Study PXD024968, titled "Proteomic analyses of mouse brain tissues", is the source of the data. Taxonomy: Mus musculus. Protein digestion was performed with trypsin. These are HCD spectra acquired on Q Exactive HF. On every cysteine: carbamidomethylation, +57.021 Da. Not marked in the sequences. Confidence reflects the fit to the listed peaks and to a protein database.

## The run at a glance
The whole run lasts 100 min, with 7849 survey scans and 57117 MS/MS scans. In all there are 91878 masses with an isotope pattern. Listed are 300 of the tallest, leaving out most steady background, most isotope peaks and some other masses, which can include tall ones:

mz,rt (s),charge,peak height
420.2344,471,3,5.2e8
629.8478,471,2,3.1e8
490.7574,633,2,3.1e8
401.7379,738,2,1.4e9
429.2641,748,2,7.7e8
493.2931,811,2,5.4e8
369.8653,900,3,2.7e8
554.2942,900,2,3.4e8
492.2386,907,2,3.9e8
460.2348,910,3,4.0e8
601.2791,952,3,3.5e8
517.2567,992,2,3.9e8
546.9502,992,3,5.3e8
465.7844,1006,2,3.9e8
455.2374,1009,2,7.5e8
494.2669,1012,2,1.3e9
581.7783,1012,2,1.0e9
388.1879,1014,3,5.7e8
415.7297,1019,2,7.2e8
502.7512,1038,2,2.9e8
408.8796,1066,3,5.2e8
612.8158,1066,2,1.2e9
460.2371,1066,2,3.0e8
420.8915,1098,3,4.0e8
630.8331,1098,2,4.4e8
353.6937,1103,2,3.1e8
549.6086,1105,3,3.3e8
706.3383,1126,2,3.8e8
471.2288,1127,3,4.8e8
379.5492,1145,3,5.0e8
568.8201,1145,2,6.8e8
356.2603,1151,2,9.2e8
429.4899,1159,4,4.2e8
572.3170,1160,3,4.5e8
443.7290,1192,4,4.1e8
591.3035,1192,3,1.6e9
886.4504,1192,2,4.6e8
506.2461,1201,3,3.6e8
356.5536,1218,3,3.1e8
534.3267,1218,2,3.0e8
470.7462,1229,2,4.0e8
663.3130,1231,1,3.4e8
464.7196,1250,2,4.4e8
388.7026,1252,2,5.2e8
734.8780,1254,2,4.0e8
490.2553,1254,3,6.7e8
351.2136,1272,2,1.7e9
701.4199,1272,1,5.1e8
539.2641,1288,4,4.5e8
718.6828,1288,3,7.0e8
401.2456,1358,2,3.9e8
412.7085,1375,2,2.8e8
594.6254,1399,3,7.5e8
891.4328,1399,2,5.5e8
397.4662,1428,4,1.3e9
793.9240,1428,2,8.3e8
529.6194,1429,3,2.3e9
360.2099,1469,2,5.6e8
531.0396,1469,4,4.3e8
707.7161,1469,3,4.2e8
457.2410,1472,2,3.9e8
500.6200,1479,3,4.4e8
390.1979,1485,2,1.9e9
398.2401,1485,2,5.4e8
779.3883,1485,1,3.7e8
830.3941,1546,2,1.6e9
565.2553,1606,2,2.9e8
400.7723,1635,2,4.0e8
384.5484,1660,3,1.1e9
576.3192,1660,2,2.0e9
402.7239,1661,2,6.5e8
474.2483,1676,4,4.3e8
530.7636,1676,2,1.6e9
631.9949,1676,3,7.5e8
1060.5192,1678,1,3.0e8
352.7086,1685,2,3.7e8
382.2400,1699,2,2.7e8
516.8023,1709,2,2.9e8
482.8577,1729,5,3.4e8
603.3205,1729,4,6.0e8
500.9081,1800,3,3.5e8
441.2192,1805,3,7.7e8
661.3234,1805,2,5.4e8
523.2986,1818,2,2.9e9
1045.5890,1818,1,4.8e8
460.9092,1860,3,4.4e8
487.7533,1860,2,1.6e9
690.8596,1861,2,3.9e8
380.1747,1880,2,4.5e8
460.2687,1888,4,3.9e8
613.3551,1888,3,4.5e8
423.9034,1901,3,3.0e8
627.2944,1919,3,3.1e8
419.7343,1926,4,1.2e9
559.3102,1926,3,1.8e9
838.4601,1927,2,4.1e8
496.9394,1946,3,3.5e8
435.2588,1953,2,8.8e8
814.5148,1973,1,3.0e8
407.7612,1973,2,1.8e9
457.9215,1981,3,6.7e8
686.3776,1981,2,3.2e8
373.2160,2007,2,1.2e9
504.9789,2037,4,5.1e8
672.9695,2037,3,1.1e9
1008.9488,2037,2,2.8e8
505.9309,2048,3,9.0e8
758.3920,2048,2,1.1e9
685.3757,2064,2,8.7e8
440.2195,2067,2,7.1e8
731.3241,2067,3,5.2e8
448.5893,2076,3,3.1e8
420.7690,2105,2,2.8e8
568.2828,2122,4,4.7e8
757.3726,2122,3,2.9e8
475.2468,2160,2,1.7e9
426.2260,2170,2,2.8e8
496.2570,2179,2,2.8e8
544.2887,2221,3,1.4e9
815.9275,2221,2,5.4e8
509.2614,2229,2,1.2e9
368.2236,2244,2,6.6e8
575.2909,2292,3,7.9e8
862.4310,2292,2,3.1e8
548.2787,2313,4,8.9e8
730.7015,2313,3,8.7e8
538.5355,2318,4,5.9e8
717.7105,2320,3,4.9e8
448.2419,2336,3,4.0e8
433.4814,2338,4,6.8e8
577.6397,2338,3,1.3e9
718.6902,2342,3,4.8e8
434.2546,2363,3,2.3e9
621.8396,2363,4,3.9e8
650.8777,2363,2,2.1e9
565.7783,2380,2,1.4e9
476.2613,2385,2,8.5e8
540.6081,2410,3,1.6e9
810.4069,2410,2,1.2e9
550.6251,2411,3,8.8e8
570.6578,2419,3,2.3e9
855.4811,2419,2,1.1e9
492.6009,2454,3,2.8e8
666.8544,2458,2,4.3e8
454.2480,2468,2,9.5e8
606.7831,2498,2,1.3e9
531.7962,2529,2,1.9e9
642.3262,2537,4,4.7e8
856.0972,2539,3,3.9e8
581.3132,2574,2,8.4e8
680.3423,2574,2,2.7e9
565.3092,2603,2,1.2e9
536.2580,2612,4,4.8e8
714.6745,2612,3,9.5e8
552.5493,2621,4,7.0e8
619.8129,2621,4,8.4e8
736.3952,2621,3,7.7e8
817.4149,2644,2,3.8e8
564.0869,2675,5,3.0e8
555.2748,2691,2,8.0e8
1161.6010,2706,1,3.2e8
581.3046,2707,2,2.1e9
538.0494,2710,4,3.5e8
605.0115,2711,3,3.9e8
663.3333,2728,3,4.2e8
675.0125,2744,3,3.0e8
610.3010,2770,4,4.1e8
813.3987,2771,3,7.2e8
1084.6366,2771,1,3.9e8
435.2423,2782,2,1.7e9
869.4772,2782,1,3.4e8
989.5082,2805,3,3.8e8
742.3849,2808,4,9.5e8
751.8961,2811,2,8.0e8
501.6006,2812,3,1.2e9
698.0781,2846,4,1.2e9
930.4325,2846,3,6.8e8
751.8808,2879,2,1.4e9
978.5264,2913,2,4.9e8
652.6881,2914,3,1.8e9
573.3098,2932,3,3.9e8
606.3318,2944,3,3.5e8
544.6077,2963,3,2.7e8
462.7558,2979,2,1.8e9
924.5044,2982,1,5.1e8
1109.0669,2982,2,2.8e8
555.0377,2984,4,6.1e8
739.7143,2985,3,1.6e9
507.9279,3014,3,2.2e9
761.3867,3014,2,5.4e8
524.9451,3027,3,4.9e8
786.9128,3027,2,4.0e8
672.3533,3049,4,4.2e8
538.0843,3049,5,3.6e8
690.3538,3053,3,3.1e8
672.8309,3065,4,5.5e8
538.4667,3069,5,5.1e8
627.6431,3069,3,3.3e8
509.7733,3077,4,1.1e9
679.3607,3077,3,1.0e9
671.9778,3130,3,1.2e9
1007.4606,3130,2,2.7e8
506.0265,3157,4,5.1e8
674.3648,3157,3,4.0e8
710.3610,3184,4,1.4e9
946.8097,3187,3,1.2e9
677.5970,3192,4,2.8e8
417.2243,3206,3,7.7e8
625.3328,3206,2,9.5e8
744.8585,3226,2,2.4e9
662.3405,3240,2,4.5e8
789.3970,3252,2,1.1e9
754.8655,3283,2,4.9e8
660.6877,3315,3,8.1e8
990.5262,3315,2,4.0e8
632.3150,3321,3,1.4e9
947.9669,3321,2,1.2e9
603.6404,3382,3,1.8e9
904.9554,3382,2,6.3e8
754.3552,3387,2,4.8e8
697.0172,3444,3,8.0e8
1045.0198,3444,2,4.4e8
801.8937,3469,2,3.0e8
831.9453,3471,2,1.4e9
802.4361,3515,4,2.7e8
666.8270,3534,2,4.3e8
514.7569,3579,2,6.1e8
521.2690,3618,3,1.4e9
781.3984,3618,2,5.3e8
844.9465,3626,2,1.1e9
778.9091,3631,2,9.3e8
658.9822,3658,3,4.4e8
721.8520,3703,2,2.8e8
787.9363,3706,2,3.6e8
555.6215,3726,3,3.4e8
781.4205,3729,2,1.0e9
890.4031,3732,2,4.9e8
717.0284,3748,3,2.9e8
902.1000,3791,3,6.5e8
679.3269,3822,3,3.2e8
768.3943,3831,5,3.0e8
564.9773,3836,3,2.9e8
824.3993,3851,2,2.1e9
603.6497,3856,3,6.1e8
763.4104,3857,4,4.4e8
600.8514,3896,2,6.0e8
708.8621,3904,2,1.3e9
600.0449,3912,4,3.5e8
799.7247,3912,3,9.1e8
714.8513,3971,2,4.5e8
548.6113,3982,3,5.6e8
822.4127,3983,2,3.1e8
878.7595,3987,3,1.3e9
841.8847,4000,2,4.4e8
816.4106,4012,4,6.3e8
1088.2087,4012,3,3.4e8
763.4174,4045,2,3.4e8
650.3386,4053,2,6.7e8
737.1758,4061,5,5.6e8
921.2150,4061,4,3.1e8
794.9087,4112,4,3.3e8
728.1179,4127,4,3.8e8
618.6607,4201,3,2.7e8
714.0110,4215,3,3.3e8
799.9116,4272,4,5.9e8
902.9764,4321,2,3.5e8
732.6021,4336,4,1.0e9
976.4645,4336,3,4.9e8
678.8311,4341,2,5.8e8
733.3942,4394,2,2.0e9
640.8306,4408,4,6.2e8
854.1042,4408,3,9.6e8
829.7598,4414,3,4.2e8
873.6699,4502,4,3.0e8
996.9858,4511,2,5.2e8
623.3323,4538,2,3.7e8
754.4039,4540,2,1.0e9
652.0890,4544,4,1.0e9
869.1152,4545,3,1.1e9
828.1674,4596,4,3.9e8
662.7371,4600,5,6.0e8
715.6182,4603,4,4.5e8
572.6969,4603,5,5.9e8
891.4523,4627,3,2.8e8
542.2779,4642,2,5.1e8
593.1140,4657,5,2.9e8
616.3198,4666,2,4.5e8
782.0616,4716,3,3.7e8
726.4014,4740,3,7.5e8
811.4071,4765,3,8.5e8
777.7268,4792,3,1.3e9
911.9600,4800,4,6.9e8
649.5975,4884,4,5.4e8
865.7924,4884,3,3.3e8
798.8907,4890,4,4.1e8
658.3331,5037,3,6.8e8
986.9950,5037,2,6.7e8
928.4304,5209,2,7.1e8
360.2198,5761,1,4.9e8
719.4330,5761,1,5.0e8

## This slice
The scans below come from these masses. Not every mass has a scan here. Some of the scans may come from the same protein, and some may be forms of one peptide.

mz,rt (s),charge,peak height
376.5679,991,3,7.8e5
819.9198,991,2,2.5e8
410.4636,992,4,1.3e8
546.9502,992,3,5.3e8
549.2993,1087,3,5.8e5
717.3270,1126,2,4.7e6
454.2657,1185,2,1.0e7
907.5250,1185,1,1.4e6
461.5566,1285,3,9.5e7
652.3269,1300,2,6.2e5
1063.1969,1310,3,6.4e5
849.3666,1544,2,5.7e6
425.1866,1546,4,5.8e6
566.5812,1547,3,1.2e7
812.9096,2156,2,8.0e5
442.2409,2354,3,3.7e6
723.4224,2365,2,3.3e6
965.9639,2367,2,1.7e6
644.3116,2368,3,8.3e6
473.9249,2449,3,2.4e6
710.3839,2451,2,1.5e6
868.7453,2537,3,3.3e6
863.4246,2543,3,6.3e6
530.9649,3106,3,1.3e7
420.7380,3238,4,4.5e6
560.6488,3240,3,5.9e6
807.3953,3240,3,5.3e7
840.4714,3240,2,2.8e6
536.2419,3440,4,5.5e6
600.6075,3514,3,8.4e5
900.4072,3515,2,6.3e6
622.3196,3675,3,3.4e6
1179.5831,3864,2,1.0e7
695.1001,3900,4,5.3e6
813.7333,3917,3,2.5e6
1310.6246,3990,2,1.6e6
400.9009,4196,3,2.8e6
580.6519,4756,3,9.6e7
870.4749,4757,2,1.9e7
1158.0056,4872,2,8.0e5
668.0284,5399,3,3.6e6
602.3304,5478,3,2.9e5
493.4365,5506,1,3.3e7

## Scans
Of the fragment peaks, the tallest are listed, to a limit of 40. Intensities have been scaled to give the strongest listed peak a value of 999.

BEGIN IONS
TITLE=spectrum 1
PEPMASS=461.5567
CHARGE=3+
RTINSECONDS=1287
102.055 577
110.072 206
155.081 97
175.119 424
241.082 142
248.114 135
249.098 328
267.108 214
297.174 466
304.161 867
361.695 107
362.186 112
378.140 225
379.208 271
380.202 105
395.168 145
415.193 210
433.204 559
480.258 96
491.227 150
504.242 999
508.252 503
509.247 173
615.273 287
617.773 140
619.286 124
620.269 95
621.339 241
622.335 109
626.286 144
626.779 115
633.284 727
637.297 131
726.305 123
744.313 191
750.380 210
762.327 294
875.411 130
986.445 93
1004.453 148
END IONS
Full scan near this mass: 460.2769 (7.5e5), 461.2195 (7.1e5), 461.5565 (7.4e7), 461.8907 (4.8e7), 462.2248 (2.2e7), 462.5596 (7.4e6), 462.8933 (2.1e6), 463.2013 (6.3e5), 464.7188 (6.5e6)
Hits:
1) IQHELEEAEER: tentative, 50%
2) LQHELEEAEER: tentative, 50%
I/L variants: identical fragment masses.
Fragment matches (first sequence): 175.119 y1, 304.161 y2, 433.204 y3, 504.242 y4, 633.284 y5, 762.327 y6, 875.411 y7, 1004.453 y8, 379.208 b3, 508.252 b4, 621.339 b5, 750.380 b6, 415.193 y3-H2O, 615.273 y5-H2O, 744.313 y6-H2O, 986.445 y8-H2O, 626.286 y10-H2O^2+, 626.779 y10-NH3^2+, 362.186 b3-NH3, 491.227 b4-NH3, 480.258 a4, 249.098 int(HE-H2O), 267.108 int(HE), 395.168 int(QHE), 102.055 immonium E, 110.072 immonium H

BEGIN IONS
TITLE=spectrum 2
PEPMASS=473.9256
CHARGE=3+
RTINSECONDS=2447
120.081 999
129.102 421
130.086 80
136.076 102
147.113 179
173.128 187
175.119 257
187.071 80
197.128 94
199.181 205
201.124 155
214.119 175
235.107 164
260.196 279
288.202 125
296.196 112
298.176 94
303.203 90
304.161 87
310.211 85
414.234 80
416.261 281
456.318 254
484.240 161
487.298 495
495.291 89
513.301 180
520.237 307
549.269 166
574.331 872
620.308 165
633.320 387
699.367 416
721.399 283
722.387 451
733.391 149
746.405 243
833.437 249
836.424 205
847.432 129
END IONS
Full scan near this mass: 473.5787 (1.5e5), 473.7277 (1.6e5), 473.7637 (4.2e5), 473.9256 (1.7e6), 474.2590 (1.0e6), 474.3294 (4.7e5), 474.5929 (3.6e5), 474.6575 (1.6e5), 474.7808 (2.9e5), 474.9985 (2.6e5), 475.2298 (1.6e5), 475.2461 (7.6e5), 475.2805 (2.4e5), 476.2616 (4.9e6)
Hits:
1) KSPTVADFSAQIR: confident, 99%
Fragment matches: 175.119 y1, 288.202 y2, 416.261 y3, 487.298 y4, 574.331 y5, 721.399 y6, 836.424 y7, 414.234 b4, 513.301 b5, 699.367 b7, 495.291 b5-H2O, 173.128 int(TV-CO), 187.071 int(AD), 201.124 int(TV), 235.107 int(FS), 298.176 int(PTV), 484.240 int(PTVAD), 120.081 immonium F
Probably mixed in: VNLAMDVGK [z=2] - 147.113 y1, 214.119 b2, 303.203 y3, 549.269 y5, 620.308 y6, 733.391 y7, 847.432 y8

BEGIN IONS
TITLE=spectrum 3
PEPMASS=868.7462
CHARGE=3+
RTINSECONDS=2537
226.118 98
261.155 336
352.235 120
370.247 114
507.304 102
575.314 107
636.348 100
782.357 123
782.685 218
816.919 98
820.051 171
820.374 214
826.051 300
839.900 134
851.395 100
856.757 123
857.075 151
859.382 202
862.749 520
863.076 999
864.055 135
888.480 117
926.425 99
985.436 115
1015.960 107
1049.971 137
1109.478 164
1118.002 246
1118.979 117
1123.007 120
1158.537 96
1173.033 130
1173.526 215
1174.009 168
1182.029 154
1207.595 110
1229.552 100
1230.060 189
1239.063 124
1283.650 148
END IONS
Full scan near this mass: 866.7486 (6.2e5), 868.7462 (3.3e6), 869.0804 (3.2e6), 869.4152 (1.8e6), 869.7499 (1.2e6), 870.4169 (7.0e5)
Hits:
1) KIQHELEEAEERADIAESQVNK, carrying a calcium ion in place of two protons (+37.947 Da) at an undetermined site: doubtful, 20%
2) KLQHELEEAEERADIAESQVNK plus a calcium ion in place of two protons (+37.947 Da), site not determined: doubtful, 20%
3) something else: tentative, 60%
I/L variants: identical fragment masses.
Fragment matches (first sequence): 261.155 y2, 575.314 y5, 926.425 y8, 1118.002 y19^2+, 1182.029 y20^2+, 826.051 y21^3+, 370.247 b3, 507.304 b4, 636.348 b5, 1207.595 b10, 839.900 b14^2+, 1123.007 b19^2+, 1229.552 b21^2+, 1109.478 y19-NH3^2+, 1173.033 y20-H2O^2+, 1230.060 y21-NH3^2+, 352.235 b3-H2O, 1049.971 b18-H2O^2+, 862.749 precursor-H2O^3+, 863.076 precursor-NH3^3+, 1173.526 y20-H2O^2+ 13C

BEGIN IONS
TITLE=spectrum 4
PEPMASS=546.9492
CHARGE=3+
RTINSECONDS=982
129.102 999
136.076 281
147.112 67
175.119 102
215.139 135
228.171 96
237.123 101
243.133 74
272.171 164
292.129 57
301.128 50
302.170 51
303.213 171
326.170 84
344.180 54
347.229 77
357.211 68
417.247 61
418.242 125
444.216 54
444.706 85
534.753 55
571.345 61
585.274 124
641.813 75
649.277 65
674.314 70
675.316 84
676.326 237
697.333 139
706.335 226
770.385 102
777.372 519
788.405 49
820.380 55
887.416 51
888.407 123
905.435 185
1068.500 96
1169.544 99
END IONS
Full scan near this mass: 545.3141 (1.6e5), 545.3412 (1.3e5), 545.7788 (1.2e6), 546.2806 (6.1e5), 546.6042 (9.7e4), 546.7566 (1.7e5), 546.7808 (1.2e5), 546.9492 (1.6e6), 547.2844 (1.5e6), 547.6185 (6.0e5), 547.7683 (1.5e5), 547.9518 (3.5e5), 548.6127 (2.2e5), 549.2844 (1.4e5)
Hits:
1) VKELTYQTEEDRK: confident, 99%
Fragment matches: 147.112 y1, 303.213 y2, 418.242 y3, 676.326 y5, 777.372 y6, 905.435 y7, 1068.500 y8, 534.753 y8^2+, 1169.544 y9, 585.274 y9^2+, 641.813 y10^2+, 706.335 y11^2+, 770.385 y12^2+, 228.171 b2, 357.211 b3, 571.345 b5, 129.102 y1-H2O, 887.416 y7-H2O, 888.407 y7-NH3, 444.216 y7-H2O^2+, 444.706 y7-NH3^2+, 697.333 y11-H2O^2+, 215.139 int(LT), 243.133 int(EL), 292.129 int(YQ), 326.170 int(ELT-H2O), 344.180 int(ELT), 136.076 immonium Y

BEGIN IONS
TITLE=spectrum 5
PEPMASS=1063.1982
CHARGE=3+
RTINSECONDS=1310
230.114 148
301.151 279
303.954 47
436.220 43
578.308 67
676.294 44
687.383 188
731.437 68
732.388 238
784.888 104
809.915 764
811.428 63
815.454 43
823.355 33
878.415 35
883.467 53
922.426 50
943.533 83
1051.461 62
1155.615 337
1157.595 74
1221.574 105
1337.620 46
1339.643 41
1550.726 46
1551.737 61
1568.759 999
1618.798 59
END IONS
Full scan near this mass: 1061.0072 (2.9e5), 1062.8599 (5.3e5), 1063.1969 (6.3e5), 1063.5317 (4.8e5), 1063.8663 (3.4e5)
Hits: not identified

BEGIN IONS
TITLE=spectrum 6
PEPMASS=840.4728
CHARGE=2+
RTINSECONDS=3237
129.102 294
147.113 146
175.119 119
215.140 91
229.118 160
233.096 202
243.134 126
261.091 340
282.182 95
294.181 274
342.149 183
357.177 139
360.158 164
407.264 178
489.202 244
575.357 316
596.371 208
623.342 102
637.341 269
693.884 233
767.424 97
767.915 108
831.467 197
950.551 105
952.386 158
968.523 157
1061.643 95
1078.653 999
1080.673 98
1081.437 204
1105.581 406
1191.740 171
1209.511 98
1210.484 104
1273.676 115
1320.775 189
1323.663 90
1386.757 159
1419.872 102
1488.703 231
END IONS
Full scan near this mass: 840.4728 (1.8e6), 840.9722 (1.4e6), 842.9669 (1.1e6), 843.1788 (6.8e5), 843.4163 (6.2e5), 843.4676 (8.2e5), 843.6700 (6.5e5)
Hits:
1) EMVELPLRHPALFK: confident, 98%
Fragment matches: 147.113 y1, 294.181 y2, 407.264 y3, 575.357 y5, 1078.653 y9, 1191.740 y10, 596.371 y10^2+, 1320.775 y11, 261.091 b2, 360.158 b3, 489.202 b4, 968.523 b8, 1105.581 b9, 1273.676 b11, 637.341 b11^2+, 1386.757 b12, 693.884 b12^2+, 767.424 b13^2+, 129.102 y1-H2O, 342.149 b3-H2O, 233.096 a2, 831.467 precursor-H2O^2+, 215.140 int(EL-CO), 229.118 int(VE), 243.134 int(EL), 282.182 int(PAL)

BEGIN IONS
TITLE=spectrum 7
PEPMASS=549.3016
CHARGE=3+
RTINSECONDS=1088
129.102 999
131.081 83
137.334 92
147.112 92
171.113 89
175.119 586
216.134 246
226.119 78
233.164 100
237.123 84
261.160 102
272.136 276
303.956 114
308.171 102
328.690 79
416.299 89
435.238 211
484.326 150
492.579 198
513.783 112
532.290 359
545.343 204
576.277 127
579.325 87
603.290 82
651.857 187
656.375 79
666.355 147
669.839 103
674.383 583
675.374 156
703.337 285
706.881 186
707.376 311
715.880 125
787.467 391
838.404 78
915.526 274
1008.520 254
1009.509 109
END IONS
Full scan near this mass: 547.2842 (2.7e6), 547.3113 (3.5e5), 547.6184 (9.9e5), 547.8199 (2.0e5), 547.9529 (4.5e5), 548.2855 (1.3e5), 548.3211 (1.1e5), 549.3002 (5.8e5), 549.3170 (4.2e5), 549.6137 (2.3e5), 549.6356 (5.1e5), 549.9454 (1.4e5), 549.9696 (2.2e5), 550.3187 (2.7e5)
Hits:
1) SKQASTQQIEELKR: confident, 99%
Fragment matches: 175.119 y1, 416.299 y3, 545.343 y4, 674.383 y5, 787.467 y6, 915.526 y7, 651.857 y11^2+, 715.880 y12^2+, 216.134 b2, 656.375 y5-H2O, 328.690 y5-H2O^2+, 513.783 y8-NH3^2+, 706.881 y12-H2O^2+, 707.376 y12-NH3^2+

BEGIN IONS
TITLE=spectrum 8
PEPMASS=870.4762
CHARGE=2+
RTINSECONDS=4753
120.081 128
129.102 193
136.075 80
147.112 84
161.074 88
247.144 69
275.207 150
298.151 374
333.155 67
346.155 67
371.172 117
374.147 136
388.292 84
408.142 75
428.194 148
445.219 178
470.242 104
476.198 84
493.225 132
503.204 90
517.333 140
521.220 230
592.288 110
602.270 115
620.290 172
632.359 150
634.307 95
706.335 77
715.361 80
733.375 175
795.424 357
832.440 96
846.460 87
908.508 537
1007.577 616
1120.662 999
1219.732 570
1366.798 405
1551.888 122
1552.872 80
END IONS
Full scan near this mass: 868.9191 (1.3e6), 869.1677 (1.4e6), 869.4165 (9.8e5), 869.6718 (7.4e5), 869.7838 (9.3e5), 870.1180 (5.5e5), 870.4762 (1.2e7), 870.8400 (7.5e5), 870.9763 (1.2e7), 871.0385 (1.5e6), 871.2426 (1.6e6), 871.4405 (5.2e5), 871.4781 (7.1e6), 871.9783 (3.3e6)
Hits:
1) GMGGAFVLVLYDEIKK: confident, 99%
Fragment matches: 147.112 y1, 275.207 y2, 388.292 y3, 517.333 y4, 632.359 y5, 795.424 y6, 908.508 y7, 1007.577 y8, 1120.662 y9, 1219.732 y10, 1366.798 y11, 1551.888 y14, 374.147 b5, 521.220 b6, 620.290 b7, 733.375 b8, 832.440 b9, 129.102 y1-H2O, 503.204 b6-H2O, 602.270 b7-H2O, 715.361 b8-H2O, 161.074 a2, 346.155 a5, 493.225 a6, 592.288 a7, 247.144 int(FV), 333.155 int(GGAF), 408.142 int(YDE), 120.081 immonium F, 136.075 immonium Y

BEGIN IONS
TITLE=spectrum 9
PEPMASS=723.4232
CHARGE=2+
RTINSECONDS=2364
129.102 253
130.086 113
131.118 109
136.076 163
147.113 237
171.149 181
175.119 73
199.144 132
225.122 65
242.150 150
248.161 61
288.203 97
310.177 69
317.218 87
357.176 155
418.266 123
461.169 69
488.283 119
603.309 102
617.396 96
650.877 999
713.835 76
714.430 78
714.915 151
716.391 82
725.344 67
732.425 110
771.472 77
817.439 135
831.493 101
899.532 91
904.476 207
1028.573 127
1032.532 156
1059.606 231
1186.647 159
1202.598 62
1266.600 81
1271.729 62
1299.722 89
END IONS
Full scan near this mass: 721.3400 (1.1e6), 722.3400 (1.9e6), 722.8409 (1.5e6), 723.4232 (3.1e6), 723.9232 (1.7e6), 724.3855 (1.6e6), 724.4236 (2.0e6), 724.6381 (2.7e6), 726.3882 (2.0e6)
Hits:
1) RLTVTSLQETGLK: confident, 99%
Fragment matches: 147.113 y1, 317.218 y3, 418.266 y4, 771.472 b7, 899.532 b8, 1028.573 b9, 1186.647 b11, 1299.722 b12, 129.102 y1-H2O, 130.086 y1-NH3, 1271.729 y12-H2O

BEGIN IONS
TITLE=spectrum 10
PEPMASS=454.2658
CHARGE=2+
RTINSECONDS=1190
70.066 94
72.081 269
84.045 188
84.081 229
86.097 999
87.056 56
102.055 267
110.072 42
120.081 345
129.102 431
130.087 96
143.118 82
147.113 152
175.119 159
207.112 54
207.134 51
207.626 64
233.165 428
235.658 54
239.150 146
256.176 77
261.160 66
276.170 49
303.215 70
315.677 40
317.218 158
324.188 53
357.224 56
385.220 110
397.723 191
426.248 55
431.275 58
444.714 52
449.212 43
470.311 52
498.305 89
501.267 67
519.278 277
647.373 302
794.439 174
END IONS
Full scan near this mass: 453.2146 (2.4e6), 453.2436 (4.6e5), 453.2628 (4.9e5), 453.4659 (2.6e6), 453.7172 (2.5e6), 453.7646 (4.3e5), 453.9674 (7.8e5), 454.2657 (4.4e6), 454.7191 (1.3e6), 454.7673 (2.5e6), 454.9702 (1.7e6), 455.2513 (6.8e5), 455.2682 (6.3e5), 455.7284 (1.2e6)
Hits:
1) IFKSDGLK: confident, 99%
Fragment matches: 147.113 y1, 317.218 y3, 519.278 y5, 647.373 y6, 324.188 y6^2+, 794.439 y7, 397.723 y7^2+, 261.160 b2, 129.102 y1-H2O, 130.087 y1-NH3, 501.267 y5-H2O, 315.677 y6-NH3^2+, 233.165 a2, 276.170 int(FK), 84.081 immonium K-NH3, 86.097 immonium L/I, 120.081 immonium F

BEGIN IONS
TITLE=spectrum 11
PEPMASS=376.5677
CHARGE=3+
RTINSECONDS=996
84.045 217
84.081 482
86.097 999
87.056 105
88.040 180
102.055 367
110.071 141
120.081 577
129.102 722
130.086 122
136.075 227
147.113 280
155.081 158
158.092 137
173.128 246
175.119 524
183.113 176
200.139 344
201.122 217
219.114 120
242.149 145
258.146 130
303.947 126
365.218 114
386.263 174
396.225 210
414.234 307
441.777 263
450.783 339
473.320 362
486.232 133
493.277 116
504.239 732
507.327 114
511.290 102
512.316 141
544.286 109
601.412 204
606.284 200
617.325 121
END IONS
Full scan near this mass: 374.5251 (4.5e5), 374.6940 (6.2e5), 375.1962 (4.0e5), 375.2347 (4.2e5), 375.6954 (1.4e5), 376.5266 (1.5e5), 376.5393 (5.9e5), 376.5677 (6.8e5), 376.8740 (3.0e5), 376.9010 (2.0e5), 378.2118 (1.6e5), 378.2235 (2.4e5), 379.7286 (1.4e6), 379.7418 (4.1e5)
Hits:
1) NIEAVKGLRK: confident, 99%
Fragment matches: 147.113 y1, 473.320 y4, 601.412 y5, 386.263 y7^2+, 450.783 y8^2+, 507.327 y9^2+, 129.102 y1-H2O, 130.086 y1-NH3, 441.777 y8-H2O^2+, 87.056 a1, 200.139 a2, 84.045 immonium E-H2O, 84.081 immonium K-NH3, 86.097 immonium L/I, 102.055 immonium E
Probably mixed in: KTPSPIEAER [z=3] - 175.119 y1, 414.234 b4, 504.239 y4, 511.290 b5, 617.325 y5

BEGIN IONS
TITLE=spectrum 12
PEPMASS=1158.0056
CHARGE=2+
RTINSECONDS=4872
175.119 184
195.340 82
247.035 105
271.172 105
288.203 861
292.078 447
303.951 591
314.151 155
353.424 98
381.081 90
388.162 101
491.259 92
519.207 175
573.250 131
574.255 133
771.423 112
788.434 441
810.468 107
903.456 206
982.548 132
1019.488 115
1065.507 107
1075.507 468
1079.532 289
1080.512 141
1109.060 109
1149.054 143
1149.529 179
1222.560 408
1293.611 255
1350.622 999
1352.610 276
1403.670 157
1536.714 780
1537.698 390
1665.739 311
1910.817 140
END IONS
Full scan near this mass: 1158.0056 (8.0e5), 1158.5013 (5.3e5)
Hits:
1) MCINMEWGAFGDDGTLNDIR: fairly confident, 90%
Fragment matches: 175.119 y1, 288.203 y2, 788.434 y7, 903.456 y8, 1075.507 y10, 1222.560 y11, 1293.611 y12, 1350.622 y13, 1536.714 y14, 1665.739 y15, 1910.817 y17, 292.078 b2, 519.207 b4, 271.172 y2-NH3, 388.162 int(CIN)

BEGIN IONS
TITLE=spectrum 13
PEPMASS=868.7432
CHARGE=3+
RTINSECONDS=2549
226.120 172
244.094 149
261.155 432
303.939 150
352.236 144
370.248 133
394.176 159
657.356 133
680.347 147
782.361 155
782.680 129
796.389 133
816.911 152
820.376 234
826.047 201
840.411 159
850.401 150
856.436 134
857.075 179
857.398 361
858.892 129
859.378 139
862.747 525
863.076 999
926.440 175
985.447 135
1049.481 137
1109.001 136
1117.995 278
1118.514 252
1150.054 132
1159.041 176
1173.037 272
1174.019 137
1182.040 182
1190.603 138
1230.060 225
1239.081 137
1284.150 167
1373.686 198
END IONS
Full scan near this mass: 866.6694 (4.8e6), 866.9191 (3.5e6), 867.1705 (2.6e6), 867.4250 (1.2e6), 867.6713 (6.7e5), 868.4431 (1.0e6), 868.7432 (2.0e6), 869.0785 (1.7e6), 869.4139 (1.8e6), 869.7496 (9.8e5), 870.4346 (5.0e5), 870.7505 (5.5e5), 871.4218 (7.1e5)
Hits:
1) KIQHELEEAEERADIAESQVNK with a calcium ion in place of two protons (+37.947 Da) (unlocalised): doubtful, 20%
2) KLQHELEEAEERADIAESQVNK, carrying a calcium ion in place of two protons (+37.947 Da) at an undetermined site: doubtful, 20%
3) something else: tentative, 60%
I/L variants: identical fragment masses.
Fragment matches (first sequence): 261.155 y2, 680.347 y12^2+, 1049.481 y18^2+, 1117.995 y19^2+, 1182.040 y20^2+, 370.248 b3, 858.892 b14^2+, 1109.001 y19-H2O^2+, 1173.037 y20-H2O^2+, 1230.060 y21-NH3^2+, 352.236 b3-H2O, 862.747 precursor-H2O^3+, 863.076 precursor-NH3^3+

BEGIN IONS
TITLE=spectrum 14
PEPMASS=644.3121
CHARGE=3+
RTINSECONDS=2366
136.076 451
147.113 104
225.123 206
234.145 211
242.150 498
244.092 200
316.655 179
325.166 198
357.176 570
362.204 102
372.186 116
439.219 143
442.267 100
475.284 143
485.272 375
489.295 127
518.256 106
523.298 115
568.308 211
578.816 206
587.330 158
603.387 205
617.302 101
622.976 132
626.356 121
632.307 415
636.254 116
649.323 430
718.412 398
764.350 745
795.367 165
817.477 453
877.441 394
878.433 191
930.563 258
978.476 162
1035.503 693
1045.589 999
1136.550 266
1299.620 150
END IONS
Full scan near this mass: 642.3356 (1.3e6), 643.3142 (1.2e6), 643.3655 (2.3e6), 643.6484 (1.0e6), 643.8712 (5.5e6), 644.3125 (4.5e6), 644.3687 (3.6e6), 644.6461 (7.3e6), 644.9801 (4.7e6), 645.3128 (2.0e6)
Hits:
1) KGADIM[Oxidation]YTGTLDCWRK: confident, 99%
Fragment matches: 147.113 y1, 489.295 y3, 649.323 y4, 325.166 y4^2+, 764.350 y5, 877.441 y6, 439.219 y6^2+, 978.476 y7, 1035.503 y8, 518.256 y8^2+, 1136.550 y9, 1299.620 y10, 372.186 b4, 485.272 b5, 632.307 b6, 316.655 b6^2+, 795.367 b7, 568.308 b6-CH4SO, 622.976 precursor-CH4SO^3+, 244.092 int(GAD), 136.076 immonium Y
Probably mixed in: LQDLVDKLQSK [z=2] - 234.145 y2, 242.150 b2, 357.176 b3, 362.204 y3, 475.284 y4, 718.412 y6, 817.477 y7, 930.563 y8, 1045.589 y9

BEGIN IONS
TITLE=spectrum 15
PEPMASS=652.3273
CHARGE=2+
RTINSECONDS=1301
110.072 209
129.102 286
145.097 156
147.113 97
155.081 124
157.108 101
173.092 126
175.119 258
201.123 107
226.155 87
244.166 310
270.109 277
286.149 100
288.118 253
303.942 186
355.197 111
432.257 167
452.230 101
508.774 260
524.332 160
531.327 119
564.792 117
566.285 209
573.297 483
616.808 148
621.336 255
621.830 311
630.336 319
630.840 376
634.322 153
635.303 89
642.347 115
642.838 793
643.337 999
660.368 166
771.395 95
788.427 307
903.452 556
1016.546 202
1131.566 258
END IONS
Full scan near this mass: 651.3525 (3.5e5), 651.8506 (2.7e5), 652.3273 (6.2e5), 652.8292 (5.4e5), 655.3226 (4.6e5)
Hits:
1) ATDLDQEVKER: confident, 99%
Fragment matches: 175.119 y1, 432.257 y3, 531.327 y4, 660.368 y5, 788.427 y6, 903.452 y7, 452.230 y7^2+, 1016.546 y8, 508.774 y8^2+, 1131.566 y9, 566.285 y9^2+, 616.808 y10^2+, 173.092 b2, 288.118 b3, 157.108 y1-H2O, 286.149 y2-H2O, 643.337 y5-NH3, 771.395 y6-NH3, 155.081 b2-H2O, 270.109 b3-H2O, 145.097 a2

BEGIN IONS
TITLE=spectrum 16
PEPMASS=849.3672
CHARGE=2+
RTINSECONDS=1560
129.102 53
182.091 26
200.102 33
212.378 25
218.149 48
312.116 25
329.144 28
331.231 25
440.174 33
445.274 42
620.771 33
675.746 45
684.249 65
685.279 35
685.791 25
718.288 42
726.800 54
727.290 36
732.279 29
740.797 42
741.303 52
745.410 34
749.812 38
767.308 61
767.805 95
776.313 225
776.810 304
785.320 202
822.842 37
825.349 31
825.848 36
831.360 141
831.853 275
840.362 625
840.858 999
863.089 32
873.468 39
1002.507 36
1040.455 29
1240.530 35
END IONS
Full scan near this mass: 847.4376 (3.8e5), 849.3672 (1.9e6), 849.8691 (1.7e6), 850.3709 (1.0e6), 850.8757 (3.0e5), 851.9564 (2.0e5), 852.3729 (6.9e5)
Hits:
1) QAEEAEEQSNVNLAK and a calcium ion in place of two protons (+37.947 Da), position not fixed by the fragments: fairly confident, 90%
Fragment matches: 218.149 y2, 331.231 y3, 445.274 y4, 745.410 y7, 873.468 y8, 1002.507 y9, 1240.530 y11, 620.771 y11^2+, 685.279 y12^2+, 749.812 y13^2+, 785.320 y14^2+, 200.102 b2, 329.144 b3, 129.102 y1-H2O, 740.797 y13-H2O^2+, 741.303 y13-NH3^2+, 776.313 y14-H2O^2+, 776.810 y14-NH3^2+, 182.091 b2-H2O, 312.116 b3-NH3, 440.174 b4-H2O, 840.362 precursor-H2O^2+, 840.858 precursor-NH3^2+

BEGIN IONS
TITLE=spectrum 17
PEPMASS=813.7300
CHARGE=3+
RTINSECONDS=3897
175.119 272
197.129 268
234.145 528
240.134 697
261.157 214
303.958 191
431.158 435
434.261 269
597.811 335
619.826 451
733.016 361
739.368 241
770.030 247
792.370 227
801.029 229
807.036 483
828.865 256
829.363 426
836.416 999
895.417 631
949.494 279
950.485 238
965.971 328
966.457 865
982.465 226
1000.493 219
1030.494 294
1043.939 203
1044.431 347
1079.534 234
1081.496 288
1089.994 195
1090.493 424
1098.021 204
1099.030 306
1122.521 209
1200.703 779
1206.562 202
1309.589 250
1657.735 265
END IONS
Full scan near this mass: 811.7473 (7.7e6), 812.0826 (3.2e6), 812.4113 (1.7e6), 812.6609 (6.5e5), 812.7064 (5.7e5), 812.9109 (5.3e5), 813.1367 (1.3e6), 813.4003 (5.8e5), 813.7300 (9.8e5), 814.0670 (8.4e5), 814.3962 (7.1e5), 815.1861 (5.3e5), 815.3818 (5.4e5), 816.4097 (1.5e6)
Hits: none found

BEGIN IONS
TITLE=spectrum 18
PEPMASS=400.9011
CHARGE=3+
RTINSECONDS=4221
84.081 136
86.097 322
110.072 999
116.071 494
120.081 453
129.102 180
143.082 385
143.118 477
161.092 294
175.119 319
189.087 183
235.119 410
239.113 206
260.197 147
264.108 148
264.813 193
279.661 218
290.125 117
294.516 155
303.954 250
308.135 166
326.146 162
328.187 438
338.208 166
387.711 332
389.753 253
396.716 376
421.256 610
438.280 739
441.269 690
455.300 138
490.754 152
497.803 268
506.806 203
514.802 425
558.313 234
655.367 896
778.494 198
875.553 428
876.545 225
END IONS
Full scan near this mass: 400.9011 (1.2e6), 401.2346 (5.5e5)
Hits: no peptide assigned

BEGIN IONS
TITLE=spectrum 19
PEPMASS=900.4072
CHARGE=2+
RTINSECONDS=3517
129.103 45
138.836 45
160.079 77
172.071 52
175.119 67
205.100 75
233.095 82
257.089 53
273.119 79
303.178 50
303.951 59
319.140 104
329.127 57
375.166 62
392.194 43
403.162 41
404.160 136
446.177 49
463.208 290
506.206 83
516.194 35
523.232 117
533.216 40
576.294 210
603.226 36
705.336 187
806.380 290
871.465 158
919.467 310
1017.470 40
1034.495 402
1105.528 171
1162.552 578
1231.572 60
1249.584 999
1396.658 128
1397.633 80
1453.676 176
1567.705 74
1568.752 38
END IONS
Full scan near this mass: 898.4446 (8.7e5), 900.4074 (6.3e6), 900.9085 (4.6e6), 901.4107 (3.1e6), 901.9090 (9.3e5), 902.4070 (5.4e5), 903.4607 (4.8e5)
Hits:
1) MTNGFSGADLTEICQR: confident, 99%
Fragment matches: 175.119 y1, 303.178 y2, 463.208 y3, 576.294 y4, 705.336 y5, 806.380 y6, 919.467 y7, 1034.495 y8, 1105.528 y9, 1162.552 y10, 1249.584 y11, 1396.658 y12, 1453.676 y13, 1567.705 y14, 233.095 b2, 404.160 b4, 446.177 y3-NH3, 1017.470 y8-NH3, 1231.572 y11-H2O, 329.127 b3-H2O, 533.216 b5-H2O, 205.100 a2, 319.140 a3, 172.071 int(NG), 273.119 int(TNG), 403.162 int(EIC)

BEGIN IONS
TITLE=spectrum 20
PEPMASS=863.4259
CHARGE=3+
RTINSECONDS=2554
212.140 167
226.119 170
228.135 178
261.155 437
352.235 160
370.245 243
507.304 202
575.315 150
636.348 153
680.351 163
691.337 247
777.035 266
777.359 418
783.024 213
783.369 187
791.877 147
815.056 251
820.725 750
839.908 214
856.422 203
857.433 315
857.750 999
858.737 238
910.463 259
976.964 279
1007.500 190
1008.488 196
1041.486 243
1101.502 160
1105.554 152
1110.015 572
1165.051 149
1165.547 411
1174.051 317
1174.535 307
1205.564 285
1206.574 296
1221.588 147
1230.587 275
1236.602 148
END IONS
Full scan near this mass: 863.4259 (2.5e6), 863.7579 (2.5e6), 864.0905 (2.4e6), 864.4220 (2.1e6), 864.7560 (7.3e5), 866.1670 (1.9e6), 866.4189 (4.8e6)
Hits:
1) KIQHELEEAEERADIAESQVNK, carrying a sodium ion in place of a proton (+21.982 Da) at an undetermined site: tentative, 45%
2) KLQHELEEAEERADIAESQVNK and a sodium ion in place of a proton (+21.982 Da), position not fixed by the fragments: tentative, 45%
I/L variants: identical fragment masses.
Fragment matches (first sequence): 261.155 y2, 575.315 y5, 910.463 y8, 691.337 y12^2+, 976.964 y17^2+, 1041.486 y18^2+, 1110.015 y19^2+, 1174.051 y20^2+, 1230.587 y21^2+, 820.725 y21^3+, 370.245 b3, 507.304 b4, 636.348 b5, 839.908 b14^2+, 1221.588 b21^2+, 1101.502 y19-NH3^2+, 1165.051 y20-H2O^2+, 352.235 b3-H2O, 857.750 precursor-NH3^3+, 228.135 int(QV)

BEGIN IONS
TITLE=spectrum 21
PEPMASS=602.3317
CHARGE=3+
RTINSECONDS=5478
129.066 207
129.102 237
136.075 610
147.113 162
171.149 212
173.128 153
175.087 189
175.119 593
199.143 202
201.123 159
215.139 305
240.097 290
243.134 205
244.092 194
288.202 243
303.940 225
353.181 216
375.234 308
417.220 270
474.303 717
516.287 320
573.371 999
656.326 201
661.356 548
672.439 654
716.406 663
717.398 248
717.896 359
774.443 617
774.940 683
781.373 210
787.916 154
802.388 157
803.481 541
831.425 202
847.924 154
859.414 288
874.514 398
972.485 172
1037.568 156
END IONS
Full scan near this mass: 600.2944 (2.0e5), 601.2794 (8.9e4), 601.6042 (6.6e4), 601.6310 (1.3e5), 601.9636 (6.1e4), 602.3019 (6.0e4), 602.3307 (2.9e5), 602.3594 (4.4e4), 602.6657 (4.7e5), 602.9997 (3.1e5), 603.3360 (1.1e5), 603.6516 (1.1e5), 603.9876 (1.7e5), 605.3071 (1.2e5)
Hits:
1) EQLLLEELVSLVNQR + a sodium ion in place of a proton (+21.982 Da) (site open): fairly confident, 90%
Fragment matches: 175.119 y1, 417.220 y3, 516.287 y4, 716.406 y6, 661.356 y11^2+, 717.896 y12^2+, 774.443 y13^2+, 240.097 b2-H2O, 353.181 b3-H2O, 859.414 b7-H2O, 774.940 y13^2+ 13C

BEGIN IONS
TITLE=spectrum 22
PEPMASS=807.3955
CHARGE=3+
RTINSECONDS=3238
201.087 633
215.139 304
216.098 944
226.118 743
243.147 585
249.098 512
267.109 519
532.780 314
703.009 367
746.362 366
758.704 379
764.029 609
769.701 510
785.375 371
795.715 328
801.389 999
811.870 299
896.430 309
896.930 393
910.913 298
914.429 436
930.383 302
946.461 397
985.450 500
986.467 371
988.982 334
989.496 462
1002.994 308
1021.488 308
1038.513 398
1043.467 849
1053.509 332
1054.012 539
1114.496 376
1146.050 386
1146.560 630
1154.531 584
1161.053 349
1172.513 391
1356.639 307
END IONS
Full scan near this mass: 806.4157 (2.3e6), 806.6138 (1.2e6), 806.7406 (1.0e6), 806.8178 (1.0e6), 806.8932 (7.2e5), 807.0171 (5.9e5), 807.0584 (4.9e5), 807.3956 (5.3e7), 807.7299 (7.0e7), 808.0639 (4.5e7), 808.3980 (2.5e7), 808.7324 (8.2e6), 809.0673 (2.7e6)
Hits: no peptide assigned

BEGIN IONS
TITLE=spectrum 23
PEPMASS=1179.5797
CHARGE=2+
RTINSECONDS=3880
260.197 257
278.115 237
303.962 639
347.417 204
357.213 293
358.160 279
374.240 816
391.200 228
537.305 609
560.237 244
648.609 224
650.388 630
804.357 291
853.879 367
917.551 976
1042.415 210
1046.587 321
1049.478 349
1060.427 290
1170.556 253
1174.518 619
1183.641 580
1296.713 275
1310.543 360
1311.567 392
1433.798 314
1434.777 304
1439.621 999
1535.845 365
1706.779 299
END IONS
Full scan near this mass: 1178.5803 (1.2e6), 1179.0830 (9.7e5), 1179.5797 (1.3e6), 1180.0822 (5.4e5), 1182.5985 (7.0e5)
Hits:
1) IEDMAMMTHLHEP[Oxidation]GVLYNLK: leaning, 70%
2) IEDMAMM[Oxidation]THLHEPGVLYNLK: doubtful, 5%
3) something else: doubtful, 25%
Too few site-determining ions to place the modification firmly.
Fragment matches (first sequence): 260.197 y2, 374.240 y3, 537.305 y4, 650.388 y5, 358.160 b3, 560.237 b5, 1060.427 b9, 1439.621 b12, 357.213 y3-NH3, 1042.415 b9-H2O, 1170.556 precursor-H2O^2+, 278.115 int(YN), 391.200 int(LYN)

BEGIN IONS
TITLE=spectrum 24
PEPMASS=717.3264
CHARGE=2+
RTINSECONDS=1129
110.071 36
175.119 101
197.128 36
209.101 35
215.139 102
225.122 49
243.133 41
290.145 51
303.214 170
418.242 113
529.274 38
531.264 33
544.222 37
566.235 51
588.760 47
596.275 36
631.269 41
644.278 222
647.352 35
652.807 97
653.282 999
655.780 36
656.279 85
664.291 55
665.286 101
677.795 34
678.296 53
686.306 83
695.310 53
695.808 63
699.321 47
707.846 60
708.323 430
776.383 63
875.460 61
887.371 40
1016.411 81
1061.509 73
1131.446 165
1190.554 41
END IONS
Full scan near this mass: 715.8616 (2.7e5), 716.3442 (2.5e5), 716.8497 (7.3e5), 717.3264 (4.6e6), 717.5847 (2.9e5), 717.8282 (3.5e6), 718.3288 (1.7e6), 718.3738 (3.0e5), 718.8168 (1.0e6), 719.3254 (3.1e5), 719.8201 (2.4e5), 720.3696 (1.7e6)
Hits:
1) ELTYQTEEDRK with a sodium ion in place of a proton (+21.982 Da); the site is not settled: fairly confident, 90%
Fragment matches: 303.214 y2, 418.242 y3, 596.275 y9^2+, 652.807 y10^2+, 243.133 b2, 887.371 b7, 1016.411 b8, 1131.446 b9, 644.278 b10^2+, 529.274 y4-H2O, 225.122 b2-H2O, 215.139 a2, 708.323 precursor-H2O^2+

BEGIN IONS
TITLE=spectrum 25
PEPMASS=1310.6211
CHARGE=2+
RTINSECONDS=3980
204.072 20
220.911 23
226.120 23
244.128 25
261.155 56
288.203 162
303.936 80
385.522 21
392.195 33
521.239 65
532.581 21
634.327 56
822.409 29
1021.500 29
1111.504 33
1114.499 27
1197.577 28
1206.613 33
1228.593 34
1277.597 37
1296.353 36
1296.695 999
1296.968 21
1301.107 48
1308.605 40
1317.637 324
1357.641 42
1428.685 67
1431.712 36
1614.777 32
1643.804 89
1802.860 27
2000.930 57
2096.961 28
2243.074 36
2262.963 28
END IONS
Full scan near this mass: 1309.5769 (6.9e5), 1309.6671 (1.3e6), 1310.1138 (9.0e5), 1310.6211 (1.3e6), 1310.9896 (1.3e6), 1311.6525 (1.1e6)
Hits:
1) ELEEISERLEEAGGATSAQVEMNK: fairly confident, 90%
Fragment matches: 261.155 y2, 392.195 y3, 521.239 y4, 1228.593 b10, 1357.641 b11, 1428.685 b12, 2000.930 b19, 244.128 y2-NH3

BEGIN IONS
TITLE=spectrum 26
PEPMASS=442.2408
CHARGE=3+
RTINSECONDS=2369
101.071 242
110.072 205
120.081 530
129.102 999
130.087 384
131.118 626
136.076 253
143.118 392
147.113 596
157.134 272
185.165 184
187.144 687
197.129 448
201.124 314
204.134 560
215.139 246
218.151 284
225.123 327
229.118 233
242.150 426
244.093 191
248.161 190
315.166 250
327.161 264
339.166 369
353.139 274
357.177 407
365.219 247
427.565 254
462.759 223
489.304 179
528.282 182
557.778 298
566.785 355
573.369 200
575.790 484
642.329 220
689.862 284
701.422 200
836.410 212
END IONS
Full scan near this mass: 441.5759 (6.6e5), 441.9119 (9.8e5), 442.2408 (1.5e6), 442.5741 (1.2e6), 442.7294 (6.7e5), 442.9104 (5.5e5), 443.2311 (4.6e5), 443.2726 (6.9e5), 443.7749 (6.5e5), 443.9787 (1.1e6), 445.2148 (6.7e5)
Hits:
1) LQDLVDKLQTK, carrying an aluminium ion in place of three protons (+23.958 Da) at an undetermined site: tentative, 40%
2) something else: tentative, 60%
Fragment matches: 147.113 y1, 248.161 y2, 489.304 y4, 242.150 b2, 836.410 b7, 129.102 y1-H2O, 130.087 y1-NH3, 225.123 b2-NH3, 353.139 a3, 101.071 immonium Q

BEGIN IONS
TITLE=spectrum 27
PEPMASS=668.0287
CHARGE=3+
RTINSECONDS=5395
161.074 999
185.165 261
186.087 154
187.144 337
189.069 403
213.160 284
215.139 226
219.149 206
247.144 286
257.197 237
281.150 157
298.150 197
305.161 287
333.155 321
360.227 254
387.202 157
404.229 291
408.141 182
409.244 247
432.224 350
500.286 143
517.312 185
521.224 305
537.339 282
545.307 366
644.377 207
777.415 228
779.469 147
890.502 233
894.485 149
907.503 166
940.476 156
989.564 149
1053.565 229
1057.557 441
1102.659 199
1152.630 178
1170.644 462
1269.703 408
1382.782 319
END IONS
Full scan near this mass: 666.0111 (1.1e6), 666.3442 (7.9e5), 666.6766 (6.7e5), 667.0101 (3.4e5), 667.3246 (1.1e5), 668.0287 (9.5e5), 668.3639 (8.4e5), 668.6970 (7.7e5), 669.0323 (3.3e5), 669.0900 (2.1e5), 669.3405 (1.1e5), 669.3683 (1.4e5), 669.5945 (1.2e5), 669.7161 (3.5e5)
Against scan 8, the neutral mass is about 262.13 Da heavier. Shared peaks include that scan's b6. Moved by the same mass: scan 8's y1 to 409.244 (y3 here), y2 to 537.339 (y4 here), y4 to 779.469 (y6 here), y5 to 894.485 (y7 here), y6 to 1057.557 (y8 here).
Hits:
1) GMGGAFVLVLYDEIKKYV: confident, 99%
Fragment matches: 281.150 y2, 409.244 y3, 537.339 y4, 779.469 y6, 894.485 y7, 1057.557 y8, 1170.644 y9, 1269.703 y10, 1382.782 y11, 907.503 y16^2+, 189.069 b2, 521.224 b6, 1152.630 y9-H2O, 161.074 a2, 185.165 int(VL-CO), 186.087 int(GGA), 213.160 int(VL), 219.149 int(FV-CO), 247.144 int(FV), 257.197 int(KK), 333.155 int(GGAF), 360.227 int(FVL), 408.141 int(YDE)

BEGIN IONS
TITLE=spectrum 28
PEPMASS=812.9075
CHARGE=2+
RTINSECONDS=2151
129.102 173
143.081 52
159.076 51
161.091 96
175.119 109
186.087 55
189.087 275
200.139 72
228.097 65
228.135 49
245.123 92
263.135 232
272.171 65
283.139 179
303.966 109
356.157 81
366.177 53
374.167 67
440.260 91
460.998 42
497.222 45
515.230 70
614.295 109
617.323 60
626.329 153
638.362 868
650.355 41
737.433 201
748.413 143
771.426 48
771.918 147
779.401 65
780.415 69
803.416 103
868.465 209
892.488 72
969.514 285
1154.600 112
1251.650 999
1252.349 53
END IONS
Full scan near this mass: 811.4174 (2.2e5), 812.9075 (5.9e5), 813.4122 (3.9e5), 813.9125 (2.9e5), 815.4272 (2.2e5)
Hits:
1) STGQPGQTMVPTPAPR: confident, 99%
Fragment matches: 175.119 y1, 272.171 y2, 440.260 y4, 638.362 y6, 737.433 y7, 868.465 y8, 969.514 y9, 1154.600 y11, 1251.650 y12, 626.329 y12^2+, 189.087 b2, 374.167 b4, 617.323 y12-H2O^2+, 228.097 b3-H2O, 356.157 b4-H2O, 161.091 a2, 159.076 int(TG), 186.087 int(GQ), 283.139 int(GQP), 515.230 int(PGQTM), 614.295 int(PGQTMV)

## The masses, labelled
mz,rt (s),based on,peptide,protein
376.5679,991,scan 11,NIEAVKGLRK,Myh4
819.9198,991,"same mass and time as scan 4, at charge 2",VKELTYQTEEDRK,Myh4 (or a close relative)
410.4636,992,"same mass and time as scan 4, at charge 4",VKELTYQTEEDRK,Myh4 (or a close relative)
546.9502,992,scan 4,VKELTYQTEEDRK,Myh4 (or a close relative)
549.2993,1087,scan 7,SKQASTQQIEELKR,Myh8
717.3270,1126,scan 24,ELTYQTEEDRK with a sodium ion in place of a proton (+21.982 Da); the site is not settled,Myh4 (or a close relative)
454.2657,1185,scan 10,IFKSDGLK,Slc25a4
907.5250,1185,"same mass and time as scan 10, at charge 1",IFKSDGLK,Slc25a4
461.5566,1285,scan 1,IQHELEEAEER (I or L uncertain),Myh4 (or a close relative)
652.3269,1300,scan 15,ATDLDQEVKER,Cand2
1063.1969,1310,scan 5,not assigned,-
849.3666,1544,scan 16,"QAEEAEEQSNVNLAK plus a calcium ion in place of two protons (+37.947 Da), site not determined",Myh4 (or a close relative)
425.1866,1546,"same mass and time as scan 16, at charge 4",QAEEAEEQSNVNLAK with a calcium ion in place of two protons (+37.947 Da) (unlocalised),Myh4 (or a close relative)
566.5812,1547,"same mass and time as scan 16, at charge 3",QAEEAEEQSNVNLAK with a calcium ion in place of two protons (+37.947 Da) (unlocalised),Myh4 (or a close relative)
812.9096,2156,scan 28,STGQPGQTMVPTPAPR,Ehbp1l1
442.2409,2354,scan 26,LQDLVDKLQTK with an aluminium ion in place of three protons (+23.958 Da); the site is not settled (only a guess),"Myh4, if the peptide is right"
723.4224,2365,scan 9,RLTVTSLQETGLK,Flnc
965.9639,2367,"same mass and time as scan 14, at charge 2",KGADIM[Oxidation]YTGTLDCWRK,Slc25a4
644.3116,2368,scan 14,KGADIM[Oxidation]YTGTLDCWRK,Slc25a4
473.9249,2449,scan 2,KSPTVADFSAQIR,Cand2
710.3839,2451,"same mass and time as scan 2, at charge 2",KSPTVADFSAQIR,Cand2
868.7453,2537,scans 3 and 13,"KIQHELEEAEERADIAESQVNK and a calcium ion in place of two protons (+37.947 Da), position not fixed by the fragments (only a guess)","Myh4 (or a close relative), if the peptide is right"
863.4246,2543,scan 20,KIQHELEEAEERADIAESQVNK with a sodium ion in place of a proton (+21.982 Da); the site is not settled (I or L uncertain),Myh4 (or a close relative)
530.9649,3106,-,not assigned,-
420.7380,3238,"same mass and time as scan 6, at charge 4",EMVELPLRHPALFK,Vcp
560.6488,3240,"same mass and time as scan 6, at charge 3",EMVELPLRHPALFK,Vcp
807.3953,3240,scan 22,not assigned,-
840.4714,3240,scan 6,EMVELPLRHPALFK,Vcp
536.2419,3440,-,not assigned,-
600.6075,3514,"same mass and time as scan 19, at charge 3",MTNGFSGADLTEICQR,Vcp
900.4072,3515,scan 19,MTNGFSGADLTEICQR,Vcp
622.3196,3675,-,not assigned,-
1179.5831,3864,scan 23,IEDMAMMTHLHEP[Oxidation]GVLYNLK (uncertain),"Myh8, if the peptide is right"
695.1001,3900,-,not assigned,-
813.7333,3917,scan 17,not assigned,-
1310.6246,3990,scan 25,ELEEISERLEEAGGATSAQVEMNK,Myh8
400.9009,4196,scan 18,not assigned,-
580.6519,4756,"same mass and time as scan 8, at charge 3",GMGGAFVLVLYDEIKK,Slc25a4 (or a close relative)
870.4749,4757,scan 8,GMGGAFVLVLYDEIKK,Slc25a4 (or a close relative)
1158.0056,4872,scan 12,MCINMEWGAFGDDGTLNDIR,Hk2
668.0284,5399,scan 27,GMGGAFVLVLYDEIKKYV,Slc25a4
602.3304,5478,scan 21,"EQLLLEELVSLVNQR and a sodium ion in place of a proton (+21.982 Da), position not fixed by the fragments",Ehbp1l1
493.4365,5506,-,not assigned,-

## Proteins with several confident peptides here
- Scans 1, 4, 11, 16, 20 and 24: 6 peptides of Myosin-4 (Myh4, Q5SX39). These scans cover residues 1837-1846, 1851-1863, 1885-1899 and 1902-1923 of its 1939 residues. 5 of the peptides could also come from a close relative. Scans 3, 13 and 26 may belong here too.
- Scans 2 and 15: 2 peptides of Cullin-associated NEDD8-dissociated protein 2 (Cand2, Q6ZQ73). These scans cover residues 579-589 and 1195-1207 of its 1235 residues.
- Scans 6 and 19: 2 peptides of Transitional endoplasmic reticulum ATPase (Vcp, Q01853). These scans cover residues 218-231 and 678-693 of its 806 residues.
- Scans 7 and 25: 2 peptides of Myosin-8 (Myh8, P13542). These scans cover residues 1145-1168 and 1307-1320 of its 1937 residues. Scan 23 may belong here too.
- Scans 8, 10, 14 and 27: 4 peptides of ADP/ATP translocase 1 (Slc25a4, P48962). These scans cover residues 164-171, 245-260 and 281-298 of its 298 residues. 1 of the peptides could also come from a close relative.
- Scans 21 and 28: 2 peptides of EH domain binding protein 1-like 1 (Ehbp1l1, E9QP49). These scans cover residues 290-305 and 1659-1673 of its 1718 residues.